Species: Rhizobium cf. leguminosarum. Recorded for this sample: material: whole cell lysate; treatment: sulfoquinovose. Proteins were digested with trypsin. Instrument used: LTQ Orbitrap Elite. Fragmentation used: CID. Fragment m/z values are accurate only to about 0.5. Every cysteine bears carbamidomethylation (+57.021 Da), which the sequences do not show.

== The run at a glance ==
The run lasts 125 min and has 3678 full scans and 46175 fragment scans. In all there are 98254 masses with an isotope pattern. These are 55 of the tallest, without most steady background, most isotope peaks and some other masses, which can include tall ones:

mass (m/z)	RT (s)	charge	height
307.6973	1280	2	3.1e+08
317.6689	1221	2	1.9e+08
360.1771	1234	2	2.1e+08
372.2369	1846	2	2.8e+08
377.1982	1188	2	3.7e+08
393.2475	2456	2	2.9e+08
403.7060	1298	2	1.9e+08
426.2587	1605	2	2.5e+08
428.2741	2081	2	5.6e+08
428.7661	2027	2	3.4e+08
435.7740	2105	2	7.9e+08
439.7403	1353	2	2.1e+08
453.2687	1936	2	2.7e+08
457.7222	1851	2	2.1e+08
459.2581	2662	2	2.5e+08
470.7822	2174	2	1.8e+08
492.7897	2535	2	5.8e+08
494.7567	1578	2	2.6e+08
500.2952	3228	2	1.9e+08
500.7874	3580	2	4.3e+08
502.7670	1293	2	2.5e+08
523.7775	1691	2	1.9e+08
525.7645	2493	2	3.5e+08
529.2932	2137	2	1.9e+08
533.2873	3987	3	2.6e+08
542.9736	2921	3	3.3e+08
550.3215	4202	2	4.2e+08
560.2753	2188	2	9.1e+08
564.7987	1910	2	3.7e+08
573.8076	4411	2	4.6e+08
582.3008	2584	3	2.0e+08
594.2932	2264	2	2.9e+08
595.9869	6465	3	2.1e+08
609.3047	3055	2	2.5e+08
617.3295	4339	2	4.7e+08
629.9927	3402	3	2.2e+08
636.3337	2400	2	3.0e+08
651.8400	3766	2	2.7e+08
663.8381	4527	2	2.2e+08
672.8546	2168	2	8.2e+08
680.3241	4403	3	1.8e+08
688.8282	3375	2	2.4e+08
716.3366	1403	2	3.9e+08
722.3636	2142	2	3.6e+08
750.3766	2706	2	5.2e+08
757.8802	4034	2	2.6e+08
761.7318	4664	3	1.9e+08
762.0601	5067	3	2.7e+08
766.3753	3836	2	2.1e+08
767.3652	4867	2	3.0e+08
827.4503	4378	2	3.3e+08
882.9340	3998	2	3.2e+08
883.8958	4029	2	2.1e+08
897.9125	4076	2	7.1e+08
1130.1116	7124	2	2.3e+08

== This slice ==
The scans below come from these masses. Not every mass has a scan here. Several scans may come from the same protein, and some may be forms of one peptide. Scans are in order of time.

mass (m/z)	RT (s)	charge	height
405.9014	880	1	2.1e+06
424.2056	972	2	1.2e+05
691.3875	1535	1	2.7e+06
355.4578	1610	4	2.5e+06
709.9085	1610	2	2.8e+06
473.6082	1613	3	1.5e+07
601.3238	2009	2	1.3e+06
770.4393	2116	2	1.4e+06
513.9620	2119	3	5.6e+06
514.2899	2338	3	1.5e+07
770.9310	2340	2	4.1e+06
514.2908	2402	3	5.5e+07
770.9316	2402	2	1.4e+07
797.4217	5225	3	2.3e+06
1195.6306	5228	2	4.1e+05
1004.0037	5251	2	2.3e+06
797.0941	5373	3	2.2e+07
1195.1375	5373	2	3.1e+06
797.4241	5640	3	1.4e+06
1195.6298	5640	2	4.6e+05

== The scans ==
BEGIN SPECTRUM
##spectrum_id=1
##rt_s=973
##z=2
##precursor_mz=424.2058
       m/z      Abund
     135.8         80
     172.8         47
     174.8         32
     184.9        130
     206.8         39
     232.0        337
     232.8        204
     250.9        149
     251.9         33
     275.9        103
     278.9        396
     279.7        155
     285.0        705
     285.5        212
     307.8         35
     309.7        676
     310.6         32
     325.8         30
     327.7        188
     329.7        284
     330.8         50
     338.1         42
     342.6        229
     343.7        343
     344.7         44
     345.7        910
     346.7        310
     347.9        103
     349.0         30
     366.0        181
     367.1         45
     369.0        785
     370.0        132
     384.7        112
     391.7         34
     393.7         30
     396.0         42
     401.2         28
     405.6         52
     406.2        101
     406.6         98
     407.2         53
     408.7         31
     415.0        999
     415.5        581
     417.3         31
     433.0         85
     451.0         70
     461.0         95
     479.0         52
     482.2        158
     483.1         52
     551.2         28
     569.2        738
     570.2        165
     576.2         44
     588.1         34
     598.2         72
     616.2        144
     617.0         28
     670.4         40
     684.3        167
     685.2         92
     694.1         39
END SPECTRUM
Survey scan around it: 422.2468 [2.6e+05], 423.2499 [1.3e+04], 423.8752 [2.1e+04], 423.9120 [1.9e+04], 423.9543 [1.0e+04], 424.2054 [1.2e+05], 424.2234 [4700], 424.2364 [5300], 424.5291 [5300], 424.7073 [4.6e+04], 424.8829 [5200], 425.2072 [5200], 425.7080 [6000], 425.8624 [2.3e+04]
Interpreted peaks: {"parent-H2O 2+": 415.0, "y3": 369.0, "y5": 569.2, "y5 2+": 285.0, "b2": 278.9, "y2": 232.0, "y6 2+": 342.6, "b3": 366.0, "y6": 684.3, "y5 13C": 570.2, "y4": 482.2, "b5": 616.2, "y3 13C": 370.0, "b4-H2O": 461.0, "y6 13C": 685.2, "b5-H2O": 598.2, "y4 13C": 483.1, "b4": 479.0, "b3 13C": 367.1, "a3": 338.1, "a5": 588.1, "y5-H2O": 551.2, "b5 13C": 617.0}
What it could be:
- YDSIHGR (98%)
Source protein: Glyceraldehyde-3-phosphate dehydrogenase (gapA, A0A154ILG0, Rhizobium leguminosarum)

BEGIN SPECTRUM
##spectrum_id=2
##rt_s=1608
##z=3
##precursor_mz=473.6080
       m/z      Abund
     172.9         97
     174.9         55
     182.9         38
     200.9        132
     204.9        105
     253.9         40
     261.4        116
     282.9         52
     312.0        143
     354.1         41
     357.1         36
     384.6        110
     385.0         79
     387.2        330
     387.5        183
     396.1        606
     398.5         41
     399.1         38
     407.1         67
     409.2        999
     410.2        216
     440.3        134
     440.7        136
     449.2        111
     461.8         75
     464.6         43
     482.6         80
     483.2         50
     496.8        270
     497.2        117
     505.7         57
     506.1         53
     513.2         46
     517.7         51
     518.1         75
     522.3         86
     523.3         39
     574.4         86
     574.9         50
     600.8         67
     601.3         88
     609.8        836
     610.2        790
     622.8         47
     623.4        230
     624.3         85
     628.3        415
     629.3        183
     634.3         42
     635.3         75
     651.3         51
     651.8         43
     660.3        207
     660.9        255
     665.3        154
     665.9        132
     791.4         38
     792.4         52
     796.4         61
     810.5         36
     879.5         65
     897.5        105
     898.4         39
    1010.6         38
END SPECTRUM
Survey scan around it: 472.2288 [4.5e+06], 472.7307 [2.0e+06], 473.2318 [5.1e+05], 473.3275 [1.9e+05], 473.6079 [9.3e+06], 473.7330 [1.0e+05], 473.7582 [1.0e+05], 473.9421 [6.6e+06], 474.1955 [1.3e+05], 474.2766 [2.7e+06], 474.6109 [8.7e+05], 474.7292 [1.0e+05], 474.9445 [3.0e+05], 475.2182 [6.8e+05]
Interpreted peaks: {"y3": 409.2, "y11 2+": 609.8, "y7 2+": 396.1, "b6": 628.3, "y7-H2O 2+": 387.2, "b10-H2O 2+": 496.8, "y12 2+": 660.9, "y5": 623.4, "y3 13C": 410.2, "b6 13C": 629.3, "y2 or y5 2+": 312.0, "b9-H2O 2+": 440.3, "b9 2+": 449.2, "b9": 897.5, "y11-NH3 2+ or y11-H2O 2+": 601.3, "y4": 522.3, "y10 2+": 574.4, "y5 13C": 624.3, "b9-H2O": 879.5, "b8": 796.4, "b10 2+": 505.7, "y9 2+": 517.7, "b12 2+": 622.8, "b5": 513.2, "y4 13C": 523.3, "b9 13C": 898.4, "b10": 1010.6, "y7": 791.4}
What it could be:
- VTAIKDPATLPHR (99%)
Source protein: Glyceraldehyde-3-phosphate dehydrogenase (gapA, A0A154ILG0, Rhizobium leguminosarum)

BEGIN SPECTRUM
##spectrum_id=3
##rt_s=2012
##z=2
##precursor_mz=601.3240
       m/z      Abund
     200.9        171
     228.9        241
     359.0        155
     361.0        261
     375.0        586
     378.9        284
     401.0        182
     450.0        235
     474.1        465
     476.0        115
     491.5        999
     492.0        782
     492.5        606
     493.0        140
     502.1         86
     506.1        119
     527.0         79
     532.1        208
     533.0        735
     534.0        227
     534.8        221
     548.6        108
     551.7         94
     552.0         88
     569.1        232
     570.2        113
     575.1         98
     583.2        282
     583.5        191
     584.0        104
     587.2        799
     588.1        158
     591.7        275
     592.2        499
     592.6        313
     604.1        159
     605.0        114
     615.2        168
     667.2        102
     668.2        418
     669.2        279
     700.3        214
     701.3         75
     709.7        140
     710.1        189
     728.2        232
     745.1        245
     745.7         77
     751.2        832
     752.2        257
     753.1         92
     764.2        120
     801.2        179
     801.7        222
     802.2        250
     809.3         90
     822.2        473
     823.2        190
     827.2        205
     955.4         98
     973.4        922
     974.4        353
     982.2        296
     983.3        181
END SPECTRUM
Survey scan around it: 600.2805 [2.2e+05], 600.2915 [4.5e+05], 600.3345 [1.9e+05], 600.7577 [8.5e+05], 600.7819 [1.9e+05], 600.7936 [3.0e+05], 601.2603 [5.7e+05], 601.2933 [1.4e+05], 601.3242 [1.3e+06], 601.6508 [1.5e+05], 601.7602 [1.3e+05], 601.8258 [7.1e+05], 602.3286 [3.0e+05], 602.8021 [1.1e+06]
Interpreted peaks: {"y10": 973.4, "y6": 587.2, "y4": 375.0, "parent-H2O 2+": 592.2, "y5": 474.1, "y10 13C": 974.4, "b2": 228.9, "b7": 728.2, "y7": 700.3, "b8": 827.2, "b4": 401.0, "y8": 801.2, "a2": 200.9, "b6": 615.2, "y6 13C": 588.1, "y11 2+": 551.7, "b8-H2O": 809.3, "b5": 502.1, "y7 13C": 701.3}
What it could be:
- VEGDTIIVGNGK (99%)
Source protein: Glyceraldehyde-3-phosphate dehydrogenase (gapA, A0A154ILG0, Rhizobium leguminosarum)

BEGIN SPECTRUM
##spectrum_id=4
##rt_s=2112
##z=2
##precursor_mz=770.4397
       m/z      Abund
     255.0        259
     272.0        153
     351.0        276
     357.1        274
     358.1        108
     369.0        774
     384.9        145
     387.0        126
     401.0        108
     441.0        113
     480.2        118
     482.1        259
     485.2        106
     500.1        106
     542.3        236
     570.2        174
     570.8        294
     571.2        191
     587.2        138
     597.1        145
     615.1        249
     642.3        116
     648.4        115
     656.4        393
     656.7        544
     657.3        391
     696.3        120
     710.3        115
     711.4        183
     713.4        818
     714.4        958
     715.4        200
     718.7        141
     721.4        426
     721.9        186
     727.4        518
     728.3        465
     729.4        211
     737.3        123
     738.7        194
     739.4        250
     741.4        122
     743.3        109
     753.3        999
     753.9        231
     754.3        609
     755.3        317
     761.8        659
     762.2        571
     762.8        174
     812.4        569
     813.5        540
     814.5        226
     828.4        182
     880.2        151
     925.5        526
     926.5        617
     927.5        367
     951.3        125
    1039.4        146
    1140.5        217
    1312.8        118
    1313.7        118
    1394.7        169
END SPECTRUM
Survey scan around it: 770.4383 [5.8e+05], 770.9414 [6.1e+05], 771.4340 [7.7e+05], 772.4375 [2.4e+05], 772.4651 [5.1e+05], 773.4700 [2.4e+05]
Against scan 3, the neutral mass is about 338.23 Da heavier. Shared peaks include scan 3's b4 and b6. Shifted by that mass: that scan's y4 to 713.4 (y7 here), y5 to 812.4 (y8 here), y6 to 925.5 (y9 here).
Interpreted peaks: {"y7": 713.4, "parent-H2O 2+": 761.8, "y8": 812.4, "y13 2+": 656.7, "y9": 925.5, "y14 2+": 721.4, "y6": 656.4, "y3 or y7 2+": 357.1, "b6": 615.1, "y5": 542.3, "a6": 587.2, "b7-H2O": 710.3, "b4": 401.0, "y4 or b5-NH3": 485.2}
What it could be:
- VEGDTIIVGNGKPIK (99%)
Source protein: Glyceraldehyde-3-phosphate dehydrogenase (gapA, A0A154ILG0, Rhizobium leguminosarum)

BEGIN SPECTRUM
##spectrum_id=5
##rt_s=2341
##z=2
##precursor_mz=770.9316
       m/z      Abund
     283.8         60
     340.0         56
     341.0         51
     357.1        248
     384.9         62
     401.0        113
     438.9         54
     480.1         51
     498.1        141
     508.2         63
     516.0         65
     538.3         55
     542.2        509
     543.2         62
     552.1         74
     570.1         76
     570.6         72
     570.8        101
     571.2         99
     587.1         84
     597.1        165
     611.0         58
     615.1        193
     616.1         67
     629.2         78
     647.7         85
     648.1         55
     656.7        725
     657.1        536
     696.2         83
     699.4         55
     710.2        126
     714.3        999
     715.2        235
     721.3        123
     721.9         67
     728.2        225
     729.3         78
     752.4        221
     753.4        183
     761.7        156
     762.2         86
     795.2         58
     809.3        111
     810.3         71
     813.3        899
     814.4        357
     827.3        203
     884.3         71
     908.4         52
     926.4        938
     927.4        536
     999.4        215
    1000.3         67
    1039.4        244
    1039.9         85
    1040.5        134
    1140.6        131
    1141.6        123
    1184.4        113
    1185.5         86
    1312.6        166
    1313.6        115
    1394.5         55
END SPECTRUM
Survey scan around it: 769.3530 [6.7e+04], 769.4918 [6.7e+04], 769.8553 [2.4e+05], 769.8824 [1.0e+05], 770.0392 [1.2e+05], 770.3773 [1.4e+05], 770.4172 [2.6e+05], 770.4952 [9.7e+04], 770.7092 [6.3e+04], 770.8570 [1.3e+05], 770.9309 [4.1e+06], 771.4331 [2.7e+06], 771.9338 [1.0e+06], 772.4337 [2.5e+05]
Relative to scan 4, the neutral mass is about 0.98 Da heavier. The peaks in common include that scan's b4, b6, y5, y13 2+ and y14 2+.
Interpreted peaks: {"y7": 714.3, "y9": 926.4, "y8": 813.3, "y13 2+": 656.7, "y9 13C": 927.4, "y5": 542.2, "y8 13C": 814.4, "y3": 357.1, "y10": 1039.4, "y7 13C": 715.2, "b7": 728.2, "b10": 999.4, "b8": 827.3, "b6": 615.1, "y13": 1312.6, "b6-H2O": 597.1, "parent-H2O 2+": 761.7, "y11": 1140.6, "b7-H2O": 710.2, "y14 2+": 721.3, "y13 13C": 1313.6, "b4": 401.0, "b12": 1184.4, "b8-H2O": 809.3, "y11 2+": 570.8, "b12 13C": 1185.5, "y13-H2O 2+": 647.7, "a6": 587.1, "y7-H2O": 696.2, "b7 13C": 729.3, "b9": 884.3, "b6 13C": 616.1, "b10 13C": 1000.3, "y5 13C": 543.2, "y8-H2O": 795.2, "b14": 1394.5, "y9-H2O": 908.4}
What it could be:
- VEGDTIIVGN(deam)GKPIK (90%)
Source protein: Glyceraldehyde-3-phosphate dehydrogenase (gapA, A0A154ILG0, Rhizobium leguminosarum)

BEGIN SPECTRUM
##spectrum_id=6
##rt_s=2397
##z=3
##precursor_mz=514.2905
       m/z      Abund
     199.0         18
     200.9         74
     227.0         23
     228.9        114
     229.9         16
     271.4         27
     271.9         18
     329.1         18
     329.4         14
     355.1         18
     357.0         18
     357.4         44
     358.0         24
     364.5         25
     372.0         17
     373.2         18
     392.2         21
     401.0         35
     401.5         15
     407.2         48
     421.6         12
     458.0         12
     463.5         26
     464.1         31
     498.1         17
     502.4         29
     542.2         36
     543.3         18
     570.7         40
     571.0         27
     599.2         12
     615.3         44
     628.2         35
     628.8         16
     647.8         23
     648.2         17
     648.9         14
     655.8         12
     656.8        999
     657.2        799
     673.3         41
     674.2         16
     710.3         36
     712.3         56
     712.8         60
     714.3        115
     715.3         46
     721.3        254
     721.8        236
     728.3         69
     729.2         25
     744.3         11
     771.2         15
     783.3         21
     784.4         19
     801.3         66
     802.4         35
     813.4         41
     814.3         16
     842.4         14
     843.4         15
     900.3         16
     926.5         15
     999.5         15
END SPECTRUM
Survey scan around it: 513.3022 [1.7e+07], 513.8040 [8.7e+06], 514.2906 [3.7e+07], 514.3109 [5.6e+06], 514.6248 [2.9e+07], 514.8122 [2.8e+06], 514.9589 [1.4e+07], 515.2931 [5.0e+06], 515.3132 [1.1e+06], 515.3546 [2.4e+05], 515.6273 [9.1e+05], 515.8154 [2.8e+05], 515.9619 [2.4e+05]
Same neutral mass as scan 5, at another charge. Shared peaks include scan 5's b6, b7, y5, y7, y8, y11 2+, y13 2+ and y14 2+.
Interpreted peaks: {"y13 2+": 656.8, "y6": 657.2, "y14 2+": 721.3, "y7": 714.3, "b2": 228.9, "b7": 728.3, "y8 2+": 407.2, "y7 13C": 715.3, "b6": 615.3, "y8": 813.4, "y11 2+": 570.7, "y5": 542.2, "b7-H2O": 710.3, "b4": 401.0, "y12 2+": 628.2, "b7 13C": 729.2, "y8 13C": 814.3}
What it could be:
- VEGDTIIVGN(deam)GKPIK (95%)
Source protein: Glyceraldehyde-3-phosphate dehydrogenase (gapA, A0A154ILG0, Rhizobium leguminosarum)

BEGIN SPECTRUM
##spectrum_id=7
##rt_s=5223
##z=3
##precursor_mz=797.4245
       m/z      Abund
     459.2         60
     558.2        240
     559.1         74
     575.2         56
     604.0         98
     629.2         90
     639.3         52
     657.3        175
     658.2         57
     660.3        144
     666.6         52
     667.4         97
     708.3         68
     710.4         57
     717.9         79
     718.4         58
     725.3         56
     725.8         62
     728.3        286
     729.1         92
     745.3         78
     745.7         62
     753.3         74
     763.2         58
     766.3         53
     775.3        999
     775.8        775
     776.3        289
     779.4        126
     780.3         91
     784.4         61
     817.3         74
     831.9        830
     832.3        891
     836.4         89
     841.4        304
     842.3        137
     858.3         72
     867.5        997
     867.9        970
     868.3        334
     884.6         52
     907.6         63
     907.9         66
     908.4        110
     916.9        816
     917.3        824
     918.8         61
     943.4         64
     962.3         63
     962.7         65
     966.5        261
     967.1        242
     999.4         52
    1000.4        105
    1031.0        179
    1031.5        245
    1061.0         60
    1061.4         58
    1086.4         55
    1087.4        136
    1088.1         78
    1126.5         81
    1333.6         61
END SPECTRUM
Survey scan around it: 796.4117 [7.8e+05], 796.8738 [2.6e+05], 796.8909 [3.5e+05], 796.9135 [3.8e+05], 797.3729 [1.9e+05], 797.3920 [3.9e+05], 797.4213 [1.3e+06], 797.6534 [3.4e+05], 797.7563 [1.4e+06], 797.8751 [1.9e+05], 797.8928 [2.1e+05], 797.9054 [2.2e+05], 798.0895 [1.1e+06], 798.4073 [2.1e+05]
Interpreted peaks: {"y14 2+": 775.3, "y16 2+": 867.5, "y15 2+": 832.3, "y17 2+": 917.3, "b8": 841.4, "b7": 728.3, "y18 2+": 966.5, "y19 2+": 1031.5, "b5": 558.2, "b6": 657.3, "y12 2+": 660.3, "b8 13C": 842.3, "y20 2+": 1087.4, "y17-NH3 2+ or y17-H2O 2+": 908.4, "y11 2+": 604.0, "b7 13C": 729.1, "a6": 629.2, "y13 2+": 717.9, "b5 13C": 559.1, "b4": 459.2, "b6 13C": 658.2, "y10 2+": 575.2}
What it could be:
- TDIEVVAIN(deam)DLGPVETNAHLLR (95%)
Source protein: Glyceraldehyde-3-phosphate dehydrogenase (gapA, A0A154ILG0, Rhizobium leguminosarum)

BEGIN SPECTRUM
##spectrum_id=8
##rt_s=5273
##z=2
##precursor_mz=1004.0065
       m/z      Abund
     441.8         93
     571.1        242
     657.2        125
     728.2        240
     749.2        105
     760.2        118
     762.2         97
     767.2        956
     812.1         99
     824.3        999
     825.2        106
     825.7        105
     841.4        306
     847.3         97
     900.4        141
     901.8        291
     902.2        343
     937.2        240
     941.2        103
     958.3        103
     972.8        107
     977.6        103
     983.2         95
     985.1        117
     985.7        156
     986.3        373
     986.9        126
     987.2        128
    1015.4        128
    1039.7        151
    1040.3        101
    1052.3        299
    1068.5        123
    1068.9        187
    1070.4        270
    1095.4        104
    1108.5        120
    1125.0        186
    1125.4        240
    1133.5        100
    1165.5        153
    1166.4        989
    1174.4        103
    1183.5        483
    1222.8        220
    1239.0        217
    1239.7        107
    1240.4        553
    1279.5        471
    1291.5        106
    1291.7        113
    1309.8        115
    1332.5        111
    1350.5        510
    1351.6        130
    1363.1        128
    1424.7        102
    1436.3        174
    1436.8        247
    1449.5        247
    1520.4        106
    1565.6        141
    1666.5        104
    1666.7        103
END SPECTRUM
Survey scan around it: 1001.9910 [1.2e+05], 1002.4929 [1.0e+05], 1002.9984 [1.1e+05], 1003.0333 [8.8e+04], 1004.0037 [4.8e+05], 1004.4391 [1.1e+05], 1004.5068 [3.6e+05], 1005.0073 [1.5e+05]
Compared with scan 7, this peptide measures about 383.25 Da lighter. Recurring here: that scan's b6, b7 and b8.
Interpreted peaks: {"y8": 824.3, "y11": 1166.4, "y7": 767.2, "b12": 1240.4, "y13": 1350.5, "b11": 1183.5, "y12": 1279.5, "b8": 841.4, "y10": 1052.3, "b10": 1070.4, "b14": 1436.8, "y14": 1449.5, "y5": 571.1, "y9": 937.2, "b7": 728.2, "b11-H2O": 1165.5, "b15": 1565.6, "y13 13C": 1351.6, "b6": 657.2, "y13-H2O": 1332.5, "y8 13C": 825.2, "y7-H2O": 749.2, "b16": 1666.7}
What it could be:
- TDIEVVAINDLGPVETNAH (99%)
Source protein: Glyceraldehyde-3-phosphate dehydrogenase (gapA, A0A154ILG0, Rhizobium leguminosarum)

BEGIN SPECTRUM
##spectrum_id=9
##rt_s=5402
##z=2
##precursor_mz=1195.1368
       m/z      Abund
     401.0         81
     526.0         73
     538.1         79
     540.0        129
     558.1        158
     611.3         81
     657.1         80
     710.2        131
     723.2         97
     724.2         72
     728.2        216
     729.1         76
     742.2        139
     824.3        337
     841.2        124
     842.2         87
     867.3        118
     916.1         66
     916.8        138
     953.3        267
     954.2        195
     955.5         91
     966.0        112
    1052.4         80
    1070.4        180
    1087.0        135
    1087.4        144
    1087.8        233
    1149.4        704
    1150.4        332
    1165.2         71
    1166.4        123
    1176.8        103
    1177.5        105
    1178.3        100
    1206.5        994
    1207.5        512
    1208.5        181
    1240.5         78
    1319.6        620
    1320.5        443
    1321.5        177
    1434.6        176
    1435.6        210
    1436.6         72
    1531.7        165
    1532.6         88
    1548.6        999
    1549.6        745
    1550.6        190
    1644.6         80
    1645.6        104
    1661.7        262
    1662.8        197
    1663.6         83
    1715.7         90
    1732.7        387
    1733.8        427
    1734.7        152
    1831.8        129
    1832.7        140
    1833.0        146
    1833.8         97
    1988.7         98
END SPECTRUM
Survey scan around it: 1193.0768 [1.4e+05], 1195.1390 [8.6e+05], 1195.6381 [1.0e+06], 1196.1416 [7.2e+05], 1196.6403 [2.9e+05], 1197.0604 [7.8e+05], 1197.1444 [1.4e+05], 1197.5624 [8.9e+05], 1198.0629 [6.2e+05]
Relative to scan 7, this peptide measures about 0.99 Da lighter. Shared peaks include that scan's b5, b6, b7, b8, y16 2+ and y20 2+.
Interpreted peaks: {"y14": 1548.6, "y11": 1206.5, "y14 13C": 1549.6, "y10": 1149.4, "y12": 1319.6, "y11 13C": 1207.5, "y12 13C": 1320.5, "y16 13C": 1733.8, "y16": 1732.7, "y7": 824.3, "y10 13C": 1150.4, "y8": 953.3, "y15": 1661.7, "b7": 728.2, "y15 13C": 1662.8, "y8 13C": 954.2, "b10": 1070.4, "y13": 1434.6, "y14-NH3": 1531.7, "b5": 558.1, "y20 2+": 1087.4, "y17 13C": 1832.7, "b7-H2O": 710.2, "y17": 1831.8, "b5-H2O": 540.0, "b8": 841.2, "b11-NH3": 1166.4, "y16 2+": 867.3, "y18 2+": 966.0, "b19": 1988.7, "y6": 723.2, "b9": 955.5, "y16-NH3": 1715.7, "y14-NH3 13C": 1532.6, "y3": 401.0, "y9": 1052.4, "b6": 657.1, "y4": 538.1, "b12": 1240.5, "b7 13C": 729.1, "b14": 1436.6, "b11-H2O": 1165.2}
What it could be:
- TDIEVVAINDLGPVETNAHLLR (99%)
Source protein: Glyceraldehyde-3-phosphate dehydrogenase (gapA, A0A154ILG0, Rhizobium leguminosarum)

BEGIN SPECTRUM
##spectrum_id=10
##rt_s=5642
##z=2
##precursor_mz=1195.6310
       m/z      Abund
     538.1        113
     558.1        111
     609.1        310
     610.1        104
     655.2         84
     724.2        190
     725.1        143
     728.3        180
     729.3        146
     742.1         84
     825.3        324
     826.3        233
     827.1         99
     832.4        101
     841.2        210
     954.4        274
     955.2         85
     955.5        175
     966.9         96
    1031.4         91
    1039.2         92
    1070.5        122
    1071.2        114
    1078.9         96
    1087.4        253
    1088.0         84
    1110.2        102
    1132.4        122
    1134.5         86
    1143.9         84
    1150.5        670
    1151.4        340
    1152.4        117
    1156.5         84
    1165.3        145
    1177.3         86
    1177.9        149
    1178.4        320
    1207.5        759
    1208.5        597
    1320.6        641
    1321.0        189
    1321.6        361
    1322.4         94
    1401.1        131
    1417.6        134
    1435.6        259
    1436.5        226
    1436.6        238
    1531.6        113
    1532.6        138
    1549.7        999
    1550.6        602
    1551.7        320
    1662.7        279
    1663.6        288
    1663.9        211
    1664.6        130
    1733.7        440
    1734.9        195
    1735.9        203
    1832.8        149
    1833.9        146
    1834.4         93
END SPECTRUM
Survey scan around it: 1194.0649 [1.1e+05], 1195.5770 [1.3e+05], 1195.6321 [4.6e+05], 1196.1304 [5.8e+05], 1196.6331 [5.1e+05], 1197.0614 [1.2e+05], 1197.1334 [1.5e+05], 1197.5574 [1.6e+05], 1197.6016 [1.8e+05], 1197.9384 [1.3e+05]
Same neutral mass as scan 7, in a different charge state, but 7 min later. A modification may sit on another residue here, which would move the fragments between the two sites. The peaks in common include scan 7's b5, b7, b8 and y20 2+.
Interpreted peaks: {"y14": 1549.7, "y11": 1207.5, "y10": 1150.5, "y12": 1320.6, "y14 13C": 1550.6, "y11 13C": 1208.5, "y16": 1733.7, "y10 13C": 1151.4, "y7": 825.3, "y5": 609.1, "y15 13C": 1663.6, "y15": 1662.7, "y8": 954.4, "y13": 1435.6, "y20 2+": 1087.4, "y13 13C": 1436.5, "b8": 841.2, "y16 13C": 1734.9, "y6": 724.2, "b7": 728.3, "y17": 1832.8, "y17 13C": 1833.9, "y14-NH3": 1532.6, "y13-H2O": 1417.6, "b10": 1070.5, "y10-H2O": 1132.4, "y4": 538.1, "b5": 558.1, "y5 13C": 610.1, "y8 13C": 955.2}
What it could be:
- TDIEVVAINDLGPVETN(deam)AHLLR (95%)
Source protein: Glyceraldehyde-3-phosphate dehydrogenase (gapA, A0A154ILG0, Rhizobium leguminosarum)

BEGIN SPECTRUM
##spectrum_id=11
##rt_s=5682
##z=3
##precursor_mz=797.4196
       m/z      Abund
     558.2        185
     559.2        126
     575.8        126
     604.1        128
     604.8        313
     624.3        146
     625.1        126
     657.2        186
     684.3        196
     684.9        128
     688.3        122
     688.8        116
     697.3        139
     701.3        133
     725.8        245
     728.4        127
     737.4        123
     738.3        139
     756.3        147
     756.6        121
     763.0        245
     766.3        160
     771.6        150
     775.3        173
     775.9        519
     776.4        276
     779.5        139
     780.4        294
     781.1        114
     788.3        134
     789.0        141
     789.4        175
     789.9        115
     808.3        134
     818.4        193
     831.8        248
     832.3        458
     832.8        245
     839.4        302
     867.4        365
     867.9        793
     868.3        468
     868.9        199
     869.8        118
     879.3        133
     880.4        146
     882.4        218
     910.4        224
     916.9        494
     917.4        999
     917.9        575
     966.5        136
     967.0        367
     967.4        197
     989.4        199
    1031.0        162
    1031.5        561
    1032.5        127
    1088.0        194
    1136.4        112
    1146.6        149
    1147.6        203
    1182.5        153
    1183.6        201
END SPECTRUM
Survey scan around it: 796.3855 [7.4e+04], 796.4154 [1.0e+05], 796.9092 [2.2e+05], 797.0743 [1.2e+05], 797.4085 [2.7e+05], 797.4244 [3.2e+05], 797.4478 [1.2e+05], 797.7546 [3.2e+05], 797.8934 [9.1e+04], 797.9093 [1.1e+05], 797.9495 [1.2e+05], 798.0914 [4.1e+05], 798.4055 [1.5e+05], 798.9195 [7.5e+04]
The same precursor as scan 7, but 8 min later. A modification may sit on another residue here, which would move the fragments between the two sites. Shared peaks include scan 7's b5, b7, y15 2+, y16 2+, y17 2+, y18 2+ and y19 2+.
Interpreted peaks: {"y17 2+": 917.4, "y16 2+": 867.9, "b18-H2O 2+": 917.9, "y19 2+": 1031.5, "y14 2+": 775.9, "y15 2+": 832.3, "y18 2+": 967.0, "y11 2+": 604.8, "b11": 1183.6, "b5": 558.2, "b7": 728.4}
What it could be:
- TDIEVVAINDLGPVETN(deam)AHLLR (75%)
Source protein: Glyceraldehyde-3-phosphate dehydrogenase (gapA, A0A154ILG0, Rhizobium leguminosarum), if the peptide is right

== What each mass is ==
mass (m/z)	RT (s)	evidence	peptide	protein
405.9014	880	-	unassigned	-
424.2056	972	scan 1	YDSIHGR	gapA
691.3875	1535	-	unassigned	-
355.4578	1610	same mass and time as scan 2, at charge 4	VTAIKDPATLPHR	gapA
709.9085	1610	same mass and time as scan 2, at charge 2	VTAIKDPATLPHR	gapA
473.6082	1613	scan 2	VTAIKDPATLPHR	gapA
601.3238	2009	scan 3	VEGDTIIVGNGK	gapA
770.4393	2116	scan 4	VEGDTIIVGNGKPIK	gapA
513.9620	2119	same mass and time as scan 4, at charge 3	VEGDTIIVGNGKPIK	gapA
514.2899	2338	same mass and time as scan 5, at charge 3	VEGDTIIVGN(deam)GKPIK	gapA
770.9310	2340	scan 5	VEGDTIIVGN(deam)GKPIK	gapA
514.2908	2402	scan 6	VEGDTIIVGN(deam)GKPIK	gapA
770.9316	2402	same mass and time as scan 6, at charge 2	VEGDTIIVGN(deam)GKPIK	gapA
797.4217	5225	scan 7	TDIEVVAIN(deam)DLGPVETNAHLLR	gapA
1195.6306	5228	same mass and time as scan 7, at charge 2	TDIEVVAIN(deam)DLGPVETNAHLLR	gapA
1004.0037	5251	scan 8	TDIEVVAINDLGPVETNAH	gapA
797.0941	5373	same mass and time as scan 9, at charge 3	TDIEVVAINDLGPVETNAHLLR	gapA
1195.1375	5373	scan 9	TDIEVVAINDLGPVETNAHLLR	gapA
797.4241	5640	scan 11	TDIEVVAINDLGPVETN(deam)AHLLR (uncertain)	gapA, if the peptide is right
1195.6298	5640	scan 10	TDIEVVAINDLGPVETN(deam)AHLLR	gapA

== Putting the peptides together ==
- Scans 1, 2, 3, 4, 5, 6, 7, 8, 9 and 10: 6 peptides of Glyceraldehyde-3-phosphate dehydrogenase (gapA, A0A154ILG0, Rhizobium leguminosarum). These scans cover residues 27-55 and 62-89 of its 336 residues. Scan 11 may belong here too.